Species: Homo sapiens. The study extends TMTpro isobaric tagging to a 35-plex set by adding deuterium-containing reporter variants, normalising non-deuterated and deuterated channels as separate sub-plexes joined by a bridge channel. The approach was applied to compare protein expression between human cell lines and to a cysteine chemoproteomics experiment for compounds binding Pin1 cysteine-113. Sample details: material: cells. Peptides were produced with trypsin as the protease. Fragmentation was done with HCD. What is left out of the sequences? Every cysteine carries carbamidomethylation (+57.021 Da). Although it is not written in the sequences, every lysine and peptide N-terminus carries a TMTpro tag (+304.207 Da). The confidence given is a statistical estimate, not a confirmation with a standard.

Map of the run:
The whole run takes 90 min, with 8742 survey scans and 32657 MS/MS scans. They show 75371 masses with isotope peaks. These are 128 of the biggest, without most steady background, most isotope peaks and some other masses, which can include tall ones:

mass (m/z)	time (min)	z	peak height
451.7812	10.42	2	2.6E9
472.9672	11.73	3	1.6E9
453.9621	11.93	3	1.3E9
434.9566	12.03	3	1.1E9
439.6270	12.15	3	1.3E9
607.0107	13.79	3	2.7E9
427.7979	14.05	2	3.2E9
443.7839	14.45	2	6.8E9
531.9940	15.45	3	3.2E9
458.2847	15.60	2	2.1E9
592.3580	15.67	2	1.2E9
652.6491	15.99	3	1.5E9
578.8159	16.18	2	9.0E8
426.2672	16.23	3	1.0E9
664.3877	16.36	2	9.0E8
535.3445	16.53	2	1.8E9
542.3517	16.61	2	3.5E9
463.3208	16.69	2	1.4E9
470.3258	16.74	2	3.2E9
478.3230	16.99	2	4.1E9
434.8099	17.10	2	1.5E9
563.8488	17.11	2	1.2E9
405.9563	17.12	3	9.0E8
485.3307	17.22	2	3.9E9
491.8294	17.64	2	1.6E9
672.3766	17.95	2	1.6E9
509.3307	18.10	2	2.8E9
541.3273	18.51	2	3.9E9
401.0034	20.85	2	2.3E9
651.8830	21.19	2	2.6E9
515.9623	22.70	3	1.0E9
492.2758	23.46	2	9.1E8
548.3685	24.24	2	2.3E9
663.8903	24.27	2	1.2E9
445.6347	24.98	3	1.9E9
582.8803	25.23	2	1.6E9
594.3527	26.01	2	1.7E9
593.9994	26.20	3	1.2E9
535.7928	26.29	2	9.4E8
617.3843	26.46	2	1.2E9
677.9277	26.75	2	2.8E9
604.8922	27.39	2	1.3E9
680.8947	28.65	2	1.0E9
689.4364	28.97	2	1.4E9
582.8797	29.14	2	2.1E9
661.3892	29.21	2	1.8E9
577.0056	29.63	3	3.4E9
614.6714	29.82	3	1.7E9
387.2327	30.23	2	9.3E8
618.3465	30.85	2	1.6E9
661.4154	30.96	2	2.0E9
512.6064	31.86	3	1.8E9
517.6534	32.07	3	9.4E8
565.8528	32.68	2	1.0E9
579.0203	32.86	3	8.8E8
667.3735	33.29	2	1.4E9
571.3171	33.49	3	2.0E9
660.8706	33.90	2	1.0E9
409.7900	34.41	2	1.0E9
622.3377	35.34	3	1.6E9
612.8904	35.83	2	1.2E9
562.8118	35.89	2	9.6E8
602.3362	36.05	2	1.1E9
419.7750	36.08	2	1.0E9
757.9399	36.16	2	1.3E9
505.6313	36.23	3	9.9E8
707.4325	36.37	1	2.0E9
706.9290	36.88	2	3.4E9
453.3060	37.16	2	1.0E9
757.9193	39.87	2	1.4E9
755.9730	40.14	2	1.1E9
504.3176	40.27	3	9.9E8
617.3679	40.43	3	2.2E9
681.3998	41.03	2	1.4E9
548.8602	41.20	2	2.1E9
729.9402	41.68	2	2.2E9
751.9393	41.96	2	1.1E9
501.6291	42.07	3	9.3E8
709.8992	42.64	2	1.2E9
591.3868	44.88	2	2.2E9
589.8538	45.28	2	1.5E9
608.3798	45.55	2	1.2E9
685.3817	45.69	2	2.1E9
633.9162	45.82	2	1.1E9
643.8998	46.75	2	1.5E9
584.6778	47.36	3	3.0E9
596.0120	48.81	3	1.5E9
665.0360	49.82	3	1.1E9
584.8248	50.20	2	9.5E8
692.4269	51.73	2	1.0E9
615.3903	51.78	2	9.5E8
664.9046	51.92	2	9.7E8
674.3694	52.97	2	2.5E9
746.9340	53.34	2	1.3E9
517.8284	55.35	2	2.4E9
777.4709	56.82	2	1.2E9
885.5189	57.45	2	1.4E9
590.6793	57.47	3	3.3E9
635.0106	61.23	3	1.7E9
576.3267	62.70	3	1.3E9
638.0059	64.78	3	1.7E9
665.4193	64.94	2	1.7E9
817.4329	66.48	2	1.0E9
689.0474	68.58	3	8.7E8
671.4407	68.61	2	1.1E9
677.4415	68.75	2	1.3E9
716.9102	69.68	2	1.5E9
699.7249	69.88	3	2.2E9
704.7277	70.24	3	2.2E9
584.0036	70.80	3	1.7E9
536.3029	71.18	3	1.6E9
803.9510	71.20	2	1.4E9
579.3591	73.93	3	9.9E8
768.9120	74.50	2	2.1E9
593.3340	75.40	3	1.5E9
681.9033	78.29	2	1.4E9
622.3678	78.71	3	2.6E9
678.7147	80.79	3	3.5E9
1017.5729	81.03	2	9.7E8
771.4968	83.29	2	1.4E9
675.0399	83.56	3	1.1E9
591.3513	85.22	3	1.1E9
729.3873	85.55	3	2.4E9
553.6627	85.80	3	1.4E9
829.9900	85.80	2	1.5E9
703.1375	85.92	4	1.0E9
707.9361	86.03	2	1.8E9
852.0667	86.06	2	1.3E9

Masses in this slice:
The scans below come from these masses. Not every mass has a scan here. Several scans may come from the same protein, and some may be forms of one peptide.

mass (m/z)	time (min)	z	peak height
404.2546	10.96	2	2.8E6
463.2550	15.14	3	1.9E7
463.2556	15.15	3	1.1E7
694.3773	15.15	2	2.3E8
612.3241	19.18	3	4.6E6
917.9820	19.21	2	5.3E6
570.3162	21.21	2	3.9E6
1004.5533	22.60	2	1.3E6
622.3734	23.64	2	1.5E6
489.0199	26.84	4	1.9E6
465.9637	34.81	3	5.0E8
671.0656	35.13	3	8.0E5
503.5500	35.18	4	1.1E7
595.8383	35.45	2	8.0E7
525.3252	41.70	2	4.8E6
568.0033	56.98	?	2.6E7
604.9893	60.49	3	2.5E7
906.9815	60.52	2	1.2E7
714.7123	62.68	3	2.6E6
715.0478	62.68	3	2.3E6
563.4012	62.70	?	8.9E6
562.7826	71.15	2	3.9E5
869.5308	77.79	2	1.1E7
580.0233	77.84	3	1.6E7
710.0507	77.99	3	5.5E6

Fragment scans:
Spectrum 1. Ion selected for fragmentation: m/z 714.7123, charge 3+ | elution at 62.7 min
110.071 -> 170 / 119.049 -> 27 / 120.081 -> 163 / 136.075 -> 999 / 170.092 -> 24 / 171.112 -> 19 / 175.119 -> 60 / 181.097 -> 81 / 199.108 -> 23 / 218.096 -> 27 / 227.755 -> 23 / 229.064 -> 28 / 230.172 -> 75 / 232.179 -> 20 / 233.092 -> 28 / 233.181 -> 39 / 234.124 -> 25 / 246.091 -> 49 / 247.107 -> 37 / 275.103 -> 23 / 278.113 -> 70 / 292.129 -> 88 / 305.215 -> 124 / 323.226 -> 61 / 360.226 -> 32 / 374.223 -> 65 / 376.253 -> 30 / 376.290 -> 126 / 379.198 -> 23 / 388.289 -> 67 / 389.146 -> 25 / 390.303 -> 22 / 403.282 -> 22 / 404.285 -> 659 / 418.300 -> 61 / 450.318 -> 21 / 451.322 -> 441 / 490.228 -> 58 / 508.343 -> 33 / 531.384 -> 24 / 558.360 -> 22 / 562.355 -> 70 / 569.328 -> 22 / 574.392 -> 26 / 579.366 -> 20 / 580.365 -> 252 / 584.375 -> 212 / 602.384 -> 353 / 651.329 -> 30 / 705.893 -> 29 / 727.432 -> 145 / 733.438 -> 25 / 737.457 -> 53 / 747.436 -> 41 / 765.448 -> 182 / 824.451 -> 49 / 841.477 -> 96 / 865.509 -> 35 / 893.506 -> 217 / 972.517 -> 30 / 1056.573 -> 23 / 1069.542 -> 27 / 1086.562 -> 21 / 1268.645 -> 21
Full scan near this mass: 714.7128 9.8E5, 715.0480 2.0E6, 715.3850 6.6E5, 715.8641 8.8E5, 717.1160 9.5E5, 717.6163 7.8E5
Fragment annotation: 451.322 (y1), 580.365 (y2), 727.432 (y3), 841.477 (y4), 972.517 (y5), 1086.562 (y6), 404.285 (b1), 602.384 (b3), 765.448 (b4), 893.506 (b5), 1056.573 (b6), 562.355 (y2-18), 824.451 (y4-17), 1069.542 (y6-17), 584.375 (b3-18), 747.436 (b4-18), 376.290 (a1), 574.392 (a3), 737.457 (a4), 865.509 (a5), 171.112 (int PT-28), 181.097 (int PT-18), 199.108 (int PT), 218.096 (int NM-28), 246.091 (int NM), 278.113 (int YN), 292.129 (int YQ), 490.228 (int PTYQ), 120.081 (F immonium), 136.075 (Y immonium), 305.215 (whole tag)
Top hit: VPTYQYNMNFEK (confident, 99%)

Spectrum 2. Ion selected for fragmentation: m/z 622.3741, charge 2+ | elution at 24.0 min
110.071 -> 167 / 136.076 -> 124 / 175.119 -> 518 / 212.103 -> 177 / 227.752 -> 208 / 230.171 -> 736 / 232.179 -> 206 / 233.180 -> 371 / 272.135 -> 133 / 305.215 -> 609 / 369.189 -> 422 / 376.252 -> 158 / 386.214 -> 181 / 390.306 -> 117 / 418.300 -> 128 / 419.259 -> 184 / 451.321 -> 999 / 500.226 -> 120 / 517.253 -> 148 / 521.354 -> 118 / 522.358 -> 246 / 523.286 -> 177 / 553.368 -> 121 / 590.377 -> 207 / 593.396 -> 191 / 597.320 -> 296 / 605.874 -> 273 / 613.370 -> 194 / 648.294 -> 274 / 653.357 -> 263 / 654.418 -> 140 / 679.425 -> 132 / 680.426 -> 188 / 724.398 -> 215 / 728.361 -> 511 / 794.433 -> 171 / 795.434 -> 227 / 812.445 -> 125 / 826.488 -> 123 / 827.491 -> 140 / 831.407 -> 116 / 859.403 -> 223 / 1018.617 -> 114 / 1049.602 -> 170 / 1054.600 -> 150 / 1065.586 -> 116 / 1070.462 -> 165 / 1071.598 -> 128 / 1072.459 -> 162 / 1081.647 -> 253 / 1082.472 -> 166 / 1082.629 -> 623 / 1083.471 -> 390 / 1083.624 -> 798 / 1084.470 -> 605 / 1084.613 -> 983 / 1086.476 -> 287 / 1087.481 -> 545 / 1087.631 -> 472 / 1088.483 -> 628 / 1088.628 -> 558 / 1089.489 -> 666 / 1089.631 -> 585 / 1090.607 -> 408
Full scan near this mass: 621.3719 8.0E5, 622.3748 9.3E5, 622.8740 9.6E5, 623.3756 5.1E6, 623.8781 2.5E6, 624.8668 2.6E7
Fragment annotation: none made
Top hit: unidentified

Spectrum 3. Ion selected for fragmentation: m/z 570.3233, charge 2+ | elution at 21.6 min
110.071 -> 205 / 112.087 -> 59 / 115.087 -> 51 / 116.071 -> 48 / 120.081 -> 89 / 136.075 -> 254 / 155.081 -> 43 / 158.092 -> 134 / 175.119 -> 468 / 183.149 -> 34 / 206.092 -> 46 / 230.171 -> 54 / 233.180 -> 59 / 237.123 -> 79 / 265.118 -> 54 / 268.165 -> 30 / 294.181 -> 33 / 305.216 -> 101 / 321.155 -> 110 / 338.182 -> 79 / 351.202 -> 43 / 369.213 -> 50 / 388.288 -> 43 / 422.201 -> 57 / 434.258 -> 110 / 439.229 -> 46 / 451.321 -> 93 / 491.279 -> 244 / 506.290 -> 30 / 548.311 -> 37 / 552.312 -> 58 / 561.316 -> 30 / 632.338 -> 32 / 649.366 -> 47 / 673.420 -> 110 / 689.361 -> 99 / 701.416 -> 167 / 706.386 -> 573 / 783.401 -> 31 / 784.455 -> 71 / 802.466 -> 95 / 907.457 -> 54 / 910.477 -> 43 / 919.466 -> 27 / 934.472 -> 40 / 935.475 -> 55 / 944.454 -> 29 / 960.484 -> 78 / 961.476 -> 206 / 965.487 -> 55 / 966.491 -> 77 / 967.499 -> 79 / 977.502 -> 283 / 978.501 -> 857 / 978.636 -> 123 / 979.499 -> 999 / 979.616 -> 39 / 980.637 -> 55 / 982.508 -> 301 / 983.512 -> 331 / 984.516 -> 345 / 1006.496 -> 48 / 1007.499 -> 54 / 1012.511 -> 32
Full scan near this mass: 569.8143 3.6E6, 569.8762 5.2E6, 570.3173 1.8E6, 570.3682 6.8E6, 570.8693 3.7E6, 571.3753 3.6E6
Fragment annotation: 175.119 (y1), 338.182 (y2), 439.229 (y3), 552.312 (y4), 649.366 (y5), 706.386 (y6), 434.258 (b1), 491.279 (b2), 701.416 (b4), 802.466 (b5), 158.092 (y1-17), 321.155 (y2-17), 422.201 (y3-17), 632.338 (y5-17), 689.361 (y6-17), 784.455 (b5-18), 673.420 (a4), 561.316 (p-18(2+)), 268.165 (int GPL), 369.213 (int GPLT), 112.087 (R-17 immonium), 136.075 (Y immonium), 305.216 (whole tag)
Top hit: EGPLTYR (confident, 99%)

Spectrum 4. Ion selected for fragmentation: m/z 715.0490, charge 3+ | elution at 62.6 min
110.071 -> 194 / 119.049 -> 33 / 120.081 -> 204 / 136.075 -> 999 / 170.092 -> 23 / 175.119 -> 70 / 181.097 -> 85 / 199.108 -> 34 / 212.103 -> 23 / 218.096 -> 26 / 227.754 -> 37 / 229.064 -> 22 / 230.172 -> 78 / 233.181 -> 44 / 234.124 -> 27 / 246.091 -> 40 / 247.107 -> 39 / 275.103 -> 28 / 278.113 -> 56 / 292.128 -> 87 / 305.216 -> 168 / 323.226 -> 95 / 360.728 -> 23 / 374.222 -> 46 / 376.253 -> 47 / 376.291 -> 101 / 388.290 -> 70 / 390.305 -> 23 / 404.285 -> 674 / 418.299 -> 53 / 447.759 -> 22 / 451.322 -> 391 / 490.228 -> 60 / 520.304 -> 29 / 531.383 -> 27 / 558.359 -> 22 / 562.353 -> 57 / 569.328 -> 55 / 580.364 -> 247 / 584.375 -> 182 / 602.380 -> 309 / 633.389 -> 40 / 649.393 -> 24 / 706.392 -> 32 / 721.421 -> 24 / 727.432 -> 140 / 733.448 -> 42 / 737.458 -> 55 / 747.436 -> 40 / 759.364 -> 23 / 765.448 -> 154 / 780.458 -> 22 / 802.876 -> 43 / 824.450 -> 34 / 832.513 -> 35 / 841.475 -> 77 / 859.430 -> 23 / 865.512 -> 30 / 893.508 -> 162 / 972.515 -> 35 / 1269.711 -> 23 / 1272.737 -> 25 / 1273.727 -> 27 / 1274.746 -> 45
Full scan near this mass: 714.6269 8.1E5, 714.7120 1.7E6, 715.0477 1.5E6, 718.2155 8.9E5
Fragment annotation: 451.322 (y1), 580.364 (y2), 727.432 (y3), 841.475 (y4), 972.515 (y5), 404.285 (b1), 602.380 (b3), 765.448 (b4), 893.508 (b5), 562.353 (y2-18), 824.450 (y4-17), 584.375 (b3-18), 747.436 (b4-18), 376.291 (a1), 737.458 (a4), 865.512 (a5), 181.097 (int PT-18), 199.108 (int PT), 218.096 (int NM-28), 246.091 (int NM), 278.113 (int YN), 292.128 (int YQ), 490.228 (int PTYQ), 120.081 (F immonium), 136.075 (Y immonium), 305.216 (whole tag)
Top hit: VPTYQYNMNFEK at M+1 (confident, 98%)

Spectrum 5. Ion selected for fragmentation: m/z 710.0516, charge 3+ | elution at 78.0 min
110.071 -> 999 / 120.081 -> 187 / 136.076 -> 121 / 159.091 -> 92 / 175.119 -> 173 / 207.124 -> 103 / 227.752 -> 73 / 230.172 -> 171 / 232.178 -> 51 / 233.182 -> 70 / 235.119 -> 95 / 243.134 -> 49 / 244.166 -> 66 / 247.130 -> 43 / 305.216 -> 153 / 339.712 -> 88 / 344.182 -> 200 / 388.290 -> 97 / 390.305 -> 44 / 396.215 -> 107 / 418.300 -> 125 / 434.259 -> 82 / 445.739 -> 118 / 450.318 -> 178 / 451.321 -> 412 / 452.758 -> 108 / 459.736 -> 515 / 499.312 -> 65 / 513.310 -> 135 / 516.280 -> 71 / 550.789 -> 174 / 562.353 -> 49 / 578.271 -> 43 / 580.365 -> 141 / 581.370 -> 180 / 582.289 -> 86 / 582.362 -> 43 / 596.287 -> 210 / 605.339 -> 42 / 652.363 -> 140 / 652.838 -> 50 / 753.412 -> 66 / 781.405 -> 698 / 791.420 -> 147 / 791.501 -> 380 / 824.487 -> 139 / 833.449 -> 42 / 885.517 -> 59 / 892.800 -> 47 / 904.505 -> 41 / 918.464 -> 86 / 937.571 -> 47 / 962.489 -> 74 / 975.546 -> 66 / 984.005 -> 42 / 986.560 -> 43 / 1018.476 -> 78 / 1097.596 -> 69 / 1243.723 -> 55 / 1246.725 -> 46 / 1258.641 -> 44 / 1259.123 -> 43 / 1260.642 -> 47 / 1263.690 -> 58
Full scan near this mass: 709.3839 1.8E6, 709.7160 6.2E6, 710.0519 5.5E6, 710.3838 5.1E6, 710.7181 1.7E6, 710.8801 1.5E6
Fragment annotation: 451.321 (y1), 580.365 (y2), 824.487 (y4), 937.571 (y5), 1097.596 (y6), 434.259 (b1), 652.363 (b3), 781.405 (b4), 918.464 (b5), 459.736 (b5(2+)), 516.280 (b6(2+)), 596.287 (b7(2+)), 652.838 (b8(2+)), 562.353 (y2-18), 753.412 (a4), 110.071 (H immonium), 120.081 (F immonium), 305.216 (whole tag)
Top hit: EFAEHICLLMEK (confident, 99%)

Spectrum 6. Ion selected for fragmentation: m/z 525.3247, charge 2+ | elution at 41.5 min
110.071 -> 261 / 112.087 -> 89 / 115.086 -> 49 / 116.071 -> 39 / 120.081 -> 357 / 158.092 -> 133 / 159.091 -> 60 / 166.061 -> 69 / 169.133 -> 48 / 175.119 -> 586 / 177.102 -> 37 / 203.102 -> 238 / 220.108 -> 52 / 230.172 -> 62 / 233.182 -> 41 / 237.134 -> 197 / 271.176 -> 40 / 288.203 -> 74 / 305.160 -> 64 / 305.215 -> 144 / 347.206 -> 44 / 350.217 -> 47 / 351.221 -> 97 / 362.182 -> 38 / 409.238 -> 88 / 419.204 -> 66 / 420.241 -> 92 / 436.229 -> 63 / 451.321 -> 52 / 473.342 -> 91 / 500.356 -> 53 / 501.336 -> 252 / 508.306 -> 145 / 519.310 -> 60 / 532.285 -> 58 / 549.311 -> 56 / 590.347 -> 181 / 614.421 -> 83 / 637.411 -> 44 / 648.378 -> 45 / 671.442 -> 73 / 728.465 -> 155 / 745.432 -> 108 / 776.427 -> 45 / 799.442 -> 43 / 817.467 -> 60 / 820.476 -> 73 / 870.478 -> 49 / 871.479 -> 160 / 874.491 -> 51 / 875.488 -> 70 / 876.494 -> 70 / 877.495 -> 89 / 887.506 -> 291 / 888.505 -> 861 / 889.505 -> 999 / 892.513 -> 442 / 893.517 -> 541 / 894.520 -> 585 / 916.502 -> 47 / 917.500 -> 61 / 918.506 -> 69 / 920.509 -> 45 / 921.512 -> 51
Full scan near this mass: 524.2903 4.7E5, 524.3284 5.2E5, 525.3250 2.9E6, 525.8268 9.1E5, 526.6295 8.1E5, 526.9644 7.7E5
Fragment annotation: 175.119 (y1), 436.229 (y4), 549.311 (y5), 648.378 (y6), 501.336 (b2), 614.421 (b3), 671.442 (b4), 728.465 (b5), 158.092 (y1-17), 305.160 (y2-17), 362.182 (y3-17), 419.204 (y4-17), 532.285 (y5-17), 473.342 (a2), 112.087 (R-17 immonium), 120.081 (F immonium), 305.215 (whole tag)
Top hit: PVLGGFR (probable, 90%)

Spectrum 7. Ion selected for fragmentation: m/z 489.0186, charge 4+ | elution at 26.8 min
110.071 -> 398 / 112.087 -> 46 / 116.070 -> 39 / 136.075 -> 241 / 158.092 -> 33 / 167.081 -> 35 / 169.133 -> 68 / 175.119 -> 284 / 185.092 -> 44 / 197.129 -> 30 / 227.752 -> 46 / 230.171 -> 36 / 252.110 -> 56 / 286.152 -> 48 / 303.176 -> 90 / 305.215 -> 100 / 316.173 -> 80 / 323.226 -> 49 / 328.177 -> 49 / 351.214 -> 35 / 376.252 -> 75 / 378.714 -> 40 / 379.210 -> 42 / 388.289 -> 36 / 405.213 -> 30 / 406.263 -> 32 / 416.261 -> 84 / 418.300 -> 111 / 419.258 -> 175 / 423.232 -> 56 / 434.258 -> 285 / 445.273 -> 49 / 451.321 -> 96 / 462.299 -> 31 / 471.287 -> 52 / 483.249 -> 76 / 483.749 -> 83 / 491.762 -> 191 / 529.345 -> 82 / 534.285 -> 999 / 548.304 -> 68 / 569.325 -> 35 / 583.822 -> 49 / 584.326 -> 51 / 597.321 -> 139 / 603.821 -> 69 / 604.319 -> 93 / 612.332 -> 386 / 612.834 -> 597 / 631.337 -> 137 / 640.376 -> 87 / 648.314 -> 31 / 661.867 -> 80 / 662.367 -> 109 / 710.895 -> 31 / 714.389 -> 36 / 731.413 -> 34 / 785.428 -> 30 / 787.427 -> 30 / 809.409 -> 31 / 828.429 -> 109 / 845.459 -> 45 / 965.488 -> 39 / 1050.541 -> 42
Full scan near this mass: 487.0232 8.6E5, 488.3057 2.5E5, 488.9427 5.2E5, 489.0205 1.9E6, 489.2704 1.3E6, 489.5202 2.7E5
Fragment annotation: 175.119 (y1), 731.413 (y6), 845.459 (y7), 423.232 (y7(2+)), 491.762 (y8(2+)), 328.177 (y8(3+)), 548.304 (y9(2+)), 583.822 (y10(2+)), 612.332 (y11(2+)), 661.867 (y12(2+)), 419.258 (b1), 534.285 (b2), 631.337 (b3), 787.427 (b5), 158.092 (y1-17), 714.389 (y6-17), 828.429 (y7-17), 965.488 (y8-17), 483.249 (y8-17(2+)), 603.821 (y11-17(2+)), 169.133 (int PV-28), 197.129 (int PV), 252.110 (int HN), 379.210 (int GAIH), 110.071 (H immonium), 112.087 (R-17 immonium), 305.215 (whole tag), 483.749 (y8-17(2+) 13C), 584.326 (y10(2+) 13C), 604.319 (y11-17(2+) 13C), 662.367 (y12(2+) 13C)
Top hit: NDPVGAIHNAESLRR (confident, 99%)

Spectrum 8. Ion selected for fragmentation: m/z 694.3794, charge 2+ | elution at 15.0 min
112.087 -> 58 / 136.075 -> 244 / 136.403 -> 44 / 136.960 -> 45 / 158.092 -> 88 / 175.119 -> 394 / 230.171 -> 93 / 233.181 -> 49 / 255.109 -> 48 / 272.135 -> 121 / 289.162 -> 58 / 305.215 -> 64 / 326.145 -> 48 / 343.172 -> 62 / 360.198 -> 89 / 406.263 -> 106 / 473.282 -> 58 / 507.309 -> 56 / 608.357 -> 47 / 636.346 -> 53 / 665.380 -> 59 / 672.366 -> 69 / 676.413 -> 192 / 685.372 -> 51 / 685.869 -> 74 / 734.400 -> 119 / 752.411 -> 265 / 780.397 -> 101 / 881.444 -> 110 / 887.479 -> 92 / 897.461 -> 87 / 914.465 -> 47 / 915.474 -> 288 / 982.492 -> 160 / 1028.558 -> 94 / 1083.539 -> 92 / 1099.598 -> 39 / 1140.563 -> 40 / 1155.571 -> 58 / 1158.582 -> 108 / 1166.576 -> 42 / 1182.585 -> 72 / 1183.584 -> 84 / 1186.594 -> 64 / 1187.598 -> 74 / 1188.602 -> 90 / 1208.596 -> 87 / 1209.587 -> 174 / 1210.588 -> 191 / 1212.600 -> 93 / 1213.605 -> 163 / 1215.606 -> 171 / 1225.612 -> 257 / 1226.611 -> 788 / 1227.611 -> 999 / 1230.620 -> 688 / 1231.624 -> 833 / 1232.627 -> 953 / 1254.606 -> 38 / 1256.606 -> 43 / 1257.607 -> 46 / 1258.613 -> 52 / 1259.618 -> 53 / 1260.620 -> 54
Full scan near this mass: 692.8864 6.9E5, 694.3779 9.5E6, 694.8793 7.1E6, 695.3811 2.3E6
Fragment annotation: 175.119 (y1), 289.162 (y2), 360.198 (y3), 473.282 (y4), 636.346 (y5), 780.397 (y7), 881.444 (y8), 982.492 (y9), 406.263 (b1), 507.309 (b2), 608.357 (b3), 665.380 (b4), 752.411 (b5), 915.474 (b6), 1028.558 (b7), 1099.598 (b8), 158.092 (y1-17), 272.135 (y2-17), 343.172 (y3-17), 734.400 (b5-18), 897.461 (b6-18), 887.479 (a6), 685.372 (p-18(2+)), 685.869 (p-17(2+)), 112.087 (R-17 immonium), 136.075 (Y immonium), 305.215 (whole tag)
Top hit: TTTGSYIANR (confident, 99%)

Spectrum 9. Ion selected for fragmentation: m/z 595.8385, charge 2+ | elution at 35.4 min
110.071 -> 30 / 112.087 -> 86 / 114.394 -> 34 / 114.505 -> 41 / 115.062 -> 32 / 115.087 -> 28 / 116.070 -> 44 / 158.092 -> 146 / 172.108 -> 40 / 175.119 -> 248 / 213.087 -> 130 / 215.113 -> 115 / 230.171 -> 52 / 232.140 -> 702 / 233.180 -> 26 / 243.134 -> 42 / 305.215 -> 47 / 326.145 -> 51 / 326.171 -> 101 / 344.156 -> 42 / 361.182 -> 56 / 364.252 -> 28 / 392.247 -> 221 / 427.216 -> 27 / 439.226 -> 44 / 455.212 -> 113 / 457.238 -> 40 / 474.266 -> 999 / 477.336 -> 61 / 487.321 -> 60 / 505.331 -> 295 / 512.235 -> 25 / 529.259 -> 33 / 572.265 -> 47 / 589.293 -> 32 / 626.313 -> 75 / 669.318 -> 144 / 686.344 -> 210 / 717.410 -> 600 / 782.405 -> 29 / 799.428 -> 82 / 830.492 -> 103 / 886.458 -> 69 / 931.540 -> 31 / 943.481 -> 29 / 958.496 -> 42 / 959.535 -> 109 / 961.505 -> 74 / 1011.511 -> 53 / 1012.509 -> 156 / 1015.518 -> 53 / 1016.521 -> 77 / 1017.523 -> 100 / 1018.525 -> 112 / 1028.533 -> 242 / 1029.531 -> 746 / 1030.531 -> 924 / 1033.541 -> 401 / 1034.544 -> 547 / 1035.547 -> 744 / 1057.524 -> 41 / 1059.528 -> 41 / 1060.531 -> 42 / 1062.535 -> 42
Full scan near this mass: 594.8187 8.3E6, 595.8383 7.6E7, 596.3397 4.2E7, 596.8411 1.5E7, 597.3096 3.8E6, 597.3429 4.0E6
Fragment annotation: 175.119 (y1), 361.182 (y3), 474.266 (y4), 589.293 (y5), 686.344 (y6), 505.331 (b2), 717.410 (b4), 830.492 (b5), 158.092 (y1-17), 344.156 (y3-17), 457.238 (y4-17), 572.265 (y5-17), 669.318 (y6-17), 487.321 (b2-18), 477.336 (a2), 326.171 (int PDL), 427.216 (int TPDL), 512.235 (int PDLGE), 112.087 (R-17 immonium), 305.215 (whole tag)
Top hit: VTPDLGER (possible, 60%); alternatively VTPDLEGR (unlikely, 35%)
Two adjacent residues could be the other way round.

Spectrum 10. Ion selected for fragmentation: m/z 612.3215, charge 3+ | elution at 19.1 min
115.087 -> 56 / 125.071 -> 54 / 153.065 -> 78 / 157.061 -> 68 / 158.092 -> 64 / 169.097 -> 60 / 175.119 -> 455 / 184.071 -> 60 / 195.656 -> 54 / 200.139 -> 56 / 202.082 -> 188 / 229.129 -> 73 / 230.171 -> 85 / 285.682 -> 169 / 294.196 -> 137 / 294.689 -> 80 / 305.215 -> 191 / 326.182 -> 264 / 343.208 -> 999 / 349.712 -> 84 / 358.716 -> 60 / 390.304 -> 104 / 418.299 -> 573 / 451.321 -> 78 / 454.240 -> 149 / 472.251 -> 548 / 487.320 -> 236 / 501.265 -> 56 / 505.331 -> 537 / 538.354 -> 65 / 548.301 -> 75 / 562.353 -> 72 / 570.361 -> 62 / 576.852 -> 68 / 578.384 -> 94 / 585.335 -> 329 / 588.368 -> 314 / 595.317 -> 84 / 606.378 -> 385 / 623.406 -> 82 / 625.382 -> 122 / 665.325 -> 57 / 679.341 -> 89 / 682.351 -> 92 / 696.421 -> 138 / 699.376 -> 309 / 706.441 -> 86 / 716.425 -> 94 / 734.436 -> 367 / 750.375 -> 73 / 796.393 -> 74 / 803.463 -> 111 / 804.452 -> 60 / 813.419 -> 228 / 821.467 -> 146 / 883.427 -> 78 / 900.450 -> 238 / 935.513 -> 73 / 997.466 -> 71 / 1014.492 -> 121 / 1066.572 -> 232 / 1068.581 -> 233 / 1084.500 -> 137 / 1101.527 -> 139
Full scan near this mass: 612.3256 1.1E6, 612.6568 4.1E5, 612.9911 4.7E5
Fragment annotation: 175.119 (y1), 343.208 (y3), 472.251 (y4), 585.335 (y5), 699.376 (y6), 813.419 (y7), 900.450 (y8), 1014.492 (y9), 1101.527 (y10), 418.299 (b1), 505.331 (b2), 606.378 (b3), 734.436 (b4), 821.467 (b5), 935.513 (b6), 158.092 (y1-17), 229.129 (y2-17), 326.182 (y3-17), 454.240 (y4-18), 682.351 (y6-17), 796.393 (y7-17), 883.427 (y8-17), 997.466 (y9-17), 1084.500 (y10-17), 487.320 (b2-18), 588.368 (b3-18), 716.425 (b4-18), 803.463 (b5-18), 390.304 (a1), 578.384 (a3), 706.441 (a4), 169.097 (int PA), 184.071 (int SN-18), 202.082 (int SN), 305.215 (whole tag)
Top hit: LSTQSNSNNIEPAR (confident, 99%)

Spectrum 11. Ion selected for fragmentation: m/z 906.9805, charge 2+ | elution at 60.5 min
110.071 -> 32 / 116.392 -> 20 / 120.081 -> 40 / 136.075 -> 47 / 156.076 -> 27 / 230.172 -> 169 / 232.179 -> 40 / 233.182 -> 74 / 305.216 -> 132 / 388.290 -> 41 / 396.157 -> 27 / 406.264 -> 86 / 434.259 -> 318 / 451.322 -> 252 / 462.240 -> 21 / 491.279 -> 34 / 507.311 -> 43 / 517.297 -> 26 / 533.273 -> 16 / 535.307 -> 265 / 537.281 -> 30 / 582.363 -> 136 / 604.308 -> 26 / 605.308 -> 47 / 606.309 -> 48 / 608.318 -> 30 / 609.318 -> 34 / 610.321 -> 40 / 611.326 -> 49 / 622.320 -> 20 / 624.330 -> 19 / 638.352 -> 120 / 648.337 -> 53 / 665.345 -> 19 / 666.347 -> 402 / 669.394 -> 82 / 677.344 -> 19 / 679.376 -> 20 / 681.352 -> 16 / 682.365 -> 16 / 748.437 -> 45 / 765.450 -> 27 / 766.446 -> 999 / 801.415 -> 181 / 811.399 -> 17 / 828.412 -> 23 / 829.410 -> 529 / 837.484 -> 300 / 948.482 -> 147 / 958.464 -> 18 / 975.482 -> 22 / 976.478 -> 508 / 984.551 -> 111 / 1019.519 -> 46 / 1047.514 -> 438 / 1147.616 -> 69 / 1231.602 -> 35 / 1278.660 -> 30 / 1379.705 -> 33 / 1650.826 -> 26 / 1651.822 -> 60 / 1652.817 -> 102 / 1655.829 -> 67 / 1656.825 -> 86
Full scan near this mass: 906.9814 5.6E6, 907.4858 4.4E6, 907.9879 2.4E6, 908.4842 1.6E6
Fragment annotation: 451.322 (y1), 582.363 (y2), 669.394 (y3), 766.446 (y4), 837.484 (y5), 984.551 (y6), 1147.616 (y7), 1278.660 (y8), 1379.705 (y9), 434.259 (b1), 535.307 (b2), 666.347 (b3), 829.410 (b4), 976.478 (b5), 1047.514 (b6), 1231.602 (b8), 748.437 (y4-18), 681.352 (y9-18(2+)), 517.297 (b2-18), 648.337 (b3-18), 811.399 (b4-18), 958.464 (b5-18), 406.264 (a1), 507.311 (a2), 638.352 (a3), 801.415 (a4), 948.482 (a5), 1019.519 (a6), 396.157 (int TMY), 120.081 (F immonium), 136.075 (Y immonium), 305.216 (whole tag)
Top hit: ETMYFAPSMK (confident, 99%)

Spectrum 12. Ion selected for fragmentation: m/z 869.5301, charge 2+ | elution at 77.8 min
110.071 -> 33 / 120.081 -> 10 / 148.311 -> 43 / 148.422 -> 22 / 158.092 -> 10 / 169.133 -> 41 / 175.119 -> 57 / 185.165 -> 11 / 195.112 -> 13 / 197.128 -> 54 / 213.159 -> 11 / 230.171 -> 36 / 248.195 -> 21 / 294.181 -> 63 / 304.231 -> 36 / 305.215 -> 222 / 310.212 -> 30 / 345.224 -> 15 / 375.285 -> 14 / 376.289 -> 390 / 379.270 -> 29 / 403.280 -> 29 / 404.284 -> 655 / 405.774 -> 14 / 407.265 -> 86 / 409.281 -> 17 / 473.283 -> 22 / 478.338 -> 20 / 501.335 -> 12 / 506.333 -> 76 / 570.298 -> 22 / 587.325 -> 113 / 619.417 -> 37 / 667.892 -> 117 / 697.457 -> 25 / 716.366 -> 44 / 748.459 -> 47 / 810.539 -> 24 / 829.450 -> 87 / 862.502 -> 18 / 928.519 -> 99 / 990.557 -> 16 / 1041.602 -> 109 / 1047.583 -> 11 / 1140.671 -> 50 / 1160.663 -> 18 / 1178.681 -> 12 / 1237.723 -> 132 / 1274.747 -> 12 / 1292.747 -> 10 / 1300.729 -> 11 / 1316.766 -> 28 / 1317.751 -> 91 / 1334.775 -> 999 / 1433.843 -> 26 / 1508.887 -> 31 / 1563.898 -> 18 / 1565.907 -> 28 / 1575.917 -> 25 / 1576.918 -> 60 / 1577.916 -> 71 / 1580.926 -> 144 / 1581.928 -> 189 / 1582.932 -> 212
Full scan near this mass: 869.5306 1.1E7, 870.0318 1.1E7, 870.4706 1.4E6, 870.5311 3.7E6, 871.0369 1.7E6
Fragment annotation: 175.119 (y1), 345.224 (y3), 473.283 (y4), 587.325 (y5), 716.366 (y6), 829.450 (y7), 928.519 (y8), 1041.602 (y9), 1140.671 (y10), 1237.723 (y11), 1334.775 (y12), 667.892 (y12(2+)), 404.284 (b1), 501.335 (b2), 697.457 (b4), 810.539 (b5), 158.092 (y1-17), 570.298 (y5-17), 1316.766 (y12-18), 1317.751 (y12-17), 376.289 (a1), 169.133 (int PV-28), 185.165 (int VI-28), 195.112 (int PP), 197.128 (int PV), 213.159 (int VI), 294.181 (int PPV), 310.212 (int PVI), 407.265 (int PPVI), 409.281 (int PVIV), 506.333 (int PPVIV), 619.417 (int PPVIVL), 305.215 (whole tag)
Top hit: VPPVIVLENQGLR (confident, 99%)

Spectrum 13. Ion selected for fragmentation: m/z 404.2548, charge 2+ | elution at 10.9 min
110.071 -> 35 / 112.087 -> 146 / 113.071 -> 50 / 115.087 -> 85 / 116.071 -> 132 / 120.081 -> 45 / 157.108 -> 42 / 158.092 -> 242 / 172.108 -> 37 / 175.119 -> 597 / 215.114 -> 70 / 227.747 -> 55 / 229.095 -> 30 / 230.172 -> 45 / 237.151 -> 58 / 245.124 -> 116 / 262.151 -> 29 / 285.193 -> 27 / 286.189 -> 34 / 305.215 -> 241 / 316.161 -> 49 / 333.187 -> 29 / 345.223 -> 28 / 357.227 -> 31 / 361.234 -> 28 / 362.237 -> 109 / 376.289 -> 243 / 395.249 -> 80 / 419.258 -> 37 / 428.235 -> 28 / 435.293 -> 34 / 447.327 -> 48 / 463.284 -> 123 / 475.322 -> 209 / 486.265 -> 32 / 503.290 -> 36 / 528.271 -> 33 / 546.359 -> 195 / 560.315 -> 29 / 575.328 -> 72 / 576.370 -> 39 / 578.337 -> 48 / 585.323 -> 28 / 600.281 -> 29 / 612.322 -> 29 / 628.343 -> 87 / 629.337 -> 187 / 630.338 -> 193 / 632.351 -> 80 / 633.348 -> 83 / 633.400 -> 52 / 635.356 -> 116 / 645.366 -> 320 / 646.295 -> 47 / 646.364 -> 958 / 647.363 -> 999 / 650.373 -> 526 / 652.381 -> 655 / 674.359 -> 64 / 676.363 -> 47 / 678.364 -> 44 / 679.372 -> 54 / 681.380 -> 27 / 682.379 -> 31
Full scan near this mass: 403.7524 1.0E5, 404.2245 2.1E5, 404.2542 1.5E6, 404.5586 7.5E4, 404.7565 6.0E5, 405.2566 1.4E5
Fragment annotation: none made
Top hit: no confident match

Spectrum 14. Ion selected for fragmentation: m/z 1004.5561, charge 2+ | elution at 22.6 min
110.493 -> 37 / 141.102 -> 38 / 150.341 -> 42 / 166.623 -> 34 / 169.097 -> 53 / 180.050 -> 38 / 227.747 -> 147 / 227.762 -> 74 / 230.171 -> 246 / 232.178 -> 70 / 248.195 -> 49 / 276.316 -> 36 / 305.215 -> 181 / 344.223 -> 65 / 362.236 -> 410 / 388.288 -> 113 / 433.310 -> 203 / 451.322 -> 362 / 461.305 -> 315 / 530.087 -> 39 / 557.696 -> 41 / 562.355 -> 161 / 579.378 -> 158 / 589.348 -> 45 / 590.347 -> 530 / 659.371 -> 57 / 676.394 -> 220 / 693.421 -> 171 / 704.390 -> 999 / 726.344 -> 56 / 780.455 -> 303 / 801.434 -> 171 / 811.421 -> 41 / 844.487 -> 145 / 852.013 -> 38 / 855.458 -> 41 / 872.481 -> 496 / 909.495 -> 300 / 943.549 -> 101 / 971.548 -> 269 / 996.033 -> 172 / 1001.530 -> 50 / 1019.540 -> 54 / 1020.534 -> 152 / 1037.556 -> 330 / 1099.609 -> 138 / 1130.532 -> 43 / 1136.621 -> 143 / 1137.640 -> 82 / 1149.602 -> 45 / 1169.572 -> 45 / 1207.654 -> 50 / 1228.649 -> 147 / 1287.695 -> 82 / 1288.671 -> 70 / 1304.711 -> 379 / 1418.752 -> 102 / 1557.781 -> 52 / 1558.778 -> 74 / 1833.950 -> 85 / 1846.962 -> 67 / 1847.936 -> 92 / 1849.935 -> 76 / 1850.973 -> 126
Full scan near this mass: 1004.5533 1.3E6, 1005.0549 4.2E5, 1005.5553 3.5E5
Fragment annotation: 451.322 (y1), 579.378 (y2), 693.421 (y3), 780.455 (y4), 909.495 (y5), 1037.556 (y6), 1136.621 (y7), 1207.654 (y8), 1304.711 (y9), 1418.752 (y10), 362.236 (b1), 461.305 (b2), 590.347 (b3), 704.390 (b4), 872.481 (b6), 971.548 (b7), 1099.609 (b8), 1228.649 (b9), 1557.781 (b12), 676.394 (y3-17), 1019.540 (y6-18), 1020.534 (y6-17), 1287.695 (y9-17), 855.458 (b6-17), 433.310 (a2), 562.355 (a3), 844.487 (a6), 943.549 (a7), 996.033 (p-17(2+)), 141.102 (int PA-28), 169.097 (int PA), 305.215 (whole tag), 1558.778 (b12 13C)
Top hit: GVENPAVQESNQK (confident, 99%)

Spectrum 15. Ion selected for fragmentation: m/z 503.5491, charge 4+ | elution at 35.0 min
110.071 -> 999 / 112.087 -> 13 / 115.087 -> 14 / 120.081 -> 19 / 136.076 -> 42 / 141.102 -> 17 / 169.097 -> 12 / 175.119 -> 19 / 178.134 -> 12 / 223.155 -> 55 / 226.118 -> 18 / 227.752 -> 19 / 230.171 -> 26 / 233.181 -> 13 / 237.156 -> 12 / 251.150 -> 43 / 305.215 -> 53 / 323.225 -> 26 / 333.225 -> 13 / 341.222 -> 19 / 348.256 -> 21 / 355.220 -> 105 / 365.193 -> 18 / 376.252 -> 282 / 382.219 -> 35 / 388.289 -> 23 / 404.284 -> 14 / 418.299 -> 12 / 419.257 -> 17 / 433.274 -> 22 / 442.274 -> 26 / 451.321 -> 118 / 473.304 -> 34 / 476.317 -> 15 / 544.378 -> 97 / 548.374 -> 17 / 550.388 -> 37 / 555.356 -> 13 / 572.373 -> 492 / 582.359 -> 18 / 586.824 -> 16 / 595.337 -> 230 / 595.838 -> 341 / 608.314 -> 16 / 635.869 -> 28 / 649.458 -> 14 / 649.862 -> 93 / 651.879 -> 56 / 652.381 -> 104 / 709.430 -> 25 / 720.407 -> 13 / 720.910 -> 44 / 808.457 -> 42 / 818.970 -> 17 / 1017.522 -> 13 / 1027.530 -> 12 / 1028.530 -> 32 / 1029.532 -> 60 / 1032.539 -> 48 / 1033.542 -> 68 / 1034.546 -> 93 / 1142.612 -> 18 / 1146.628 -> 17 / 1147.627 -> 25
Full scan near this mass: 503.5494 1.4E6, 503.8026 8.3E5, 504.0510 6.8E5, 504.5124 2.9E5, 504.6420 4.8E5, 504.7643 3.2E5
Fragment annotation: 451.321 (y1), 582.359 (y2), 808.457 (y4), 595.337 (y7(2+)), 651.879 (y8(2+)), 720.407 (y9(2+)), 376.252 (b1), 473.304 (b2), 572.373 (b3), 709.430 (b4), 355.220 (b4(2+)), 586.824 (y7-17(2+)), 348.256 (a1), 544.378 (a3), 223.155 (int HL-28), 226.118 (int PQ), 251.150 (int HL), 382.219 (int PQR), 608.314 (int PQRPE), 110.071 (H immonium), 112.087 (R-17 immonium), 305.215 (whole tag)
Top hit: APVHLPQRPEMK (confident, 99%)

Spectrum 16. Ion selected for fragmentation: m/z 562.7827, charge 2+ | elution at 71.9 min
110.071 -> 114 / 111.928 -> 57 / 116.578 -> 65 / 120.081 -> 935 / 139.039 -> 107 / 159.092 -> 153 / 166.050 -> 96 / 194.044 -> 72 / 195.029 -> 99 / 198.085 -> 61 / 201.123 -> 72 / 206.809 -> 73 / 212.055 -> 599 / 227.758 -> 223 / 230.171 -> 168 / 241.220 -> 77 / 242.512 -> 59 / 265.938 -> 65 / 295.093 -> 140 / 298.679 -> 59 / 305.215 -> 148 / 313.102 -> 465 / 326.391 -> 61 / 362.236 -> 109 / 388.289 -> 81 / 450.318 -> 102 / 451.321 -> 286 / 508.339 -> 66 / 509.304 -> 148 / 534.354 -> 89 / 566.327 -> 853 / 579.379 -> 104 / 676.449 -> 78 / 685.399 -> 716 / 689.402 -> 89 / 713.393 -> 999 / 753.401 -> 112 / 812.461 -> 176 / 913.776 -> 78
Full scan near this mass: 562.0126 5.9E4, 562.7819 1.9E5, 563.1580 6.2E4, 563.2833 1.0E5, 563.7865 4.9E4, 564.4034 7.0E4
Fragment annotation: none made
Top hit: no confident match

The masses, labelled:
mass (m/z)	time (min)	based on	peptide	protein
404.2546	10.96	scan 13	unlabelled	-
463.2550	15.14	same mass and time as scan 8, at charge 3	TTTGSYIANR	PSMB6
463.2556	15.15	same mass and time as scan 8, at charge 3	TTTGSYIANR	PSMB6
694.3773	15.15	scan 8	TTTGSYIANR	PSMB6
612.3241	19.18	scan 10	LSTQSNSNNIEPAR	TRIP12
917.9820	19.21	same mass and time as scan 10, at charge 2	LSTQSNSNNIEPAR	TRIP12
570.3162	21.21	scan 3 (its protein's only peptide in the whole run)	EGPLTYR	PALD1 (rests on one peptide)
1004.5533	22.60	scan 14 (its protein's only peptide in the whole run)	GVENPAVQESNQK	MASTL (rests on one peptide)
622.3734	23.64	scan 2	unlabelled	-
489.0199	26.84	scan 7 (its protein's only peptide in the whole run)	NDPVGAIHNAESLRR	BCS1L (rests on one peptide)
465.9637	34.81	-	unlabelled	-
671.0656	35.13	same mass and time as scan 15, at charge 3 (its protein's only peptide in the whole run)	APVHLPQRPEMK	BRD4 (rests on one peptide)
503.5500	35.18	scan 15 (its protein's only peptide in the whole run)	APVHLPQRPEMK	BRD4 (rests on one peptide)
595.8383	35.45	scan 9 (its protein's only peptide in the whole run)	VTPDLGER (uncertain)	KCTD15, if the peptide is right (rests on one peptide)
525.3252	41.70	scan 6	PVLGGFR	-
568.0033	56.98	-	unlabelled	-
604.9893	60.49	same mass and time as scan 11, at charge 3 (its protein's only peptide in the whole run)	ETMYFAPSMK	NAF1 (rests on one peptide)
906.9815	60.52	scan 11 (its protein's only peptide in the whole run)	ETMYFAPSMK	NAF1 (rests on one peptide)
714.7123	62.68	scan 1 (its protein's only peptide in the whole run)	VPTYQYNMNFEK	CASP7 (rests on one peptide)
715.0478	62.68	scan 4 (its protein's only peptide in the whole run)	VPTYQYNMNFEK at M+1	CASP7 (rests on one peptide)
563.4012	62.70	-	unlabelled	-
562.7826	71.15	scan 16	unlabelled	-
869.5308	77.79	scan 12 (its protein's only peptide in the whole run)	VPPVIVLENQGLR	EMC9 (rests on one peptide)
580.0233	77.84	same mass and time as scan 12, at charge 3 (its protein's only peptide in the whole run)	VPPVIVLENQGLR	EMC9 (rests on one peptide)
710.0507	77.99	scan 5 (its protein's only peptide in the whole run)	EFAEHICLLMEK	CMAS (rests on one peptide)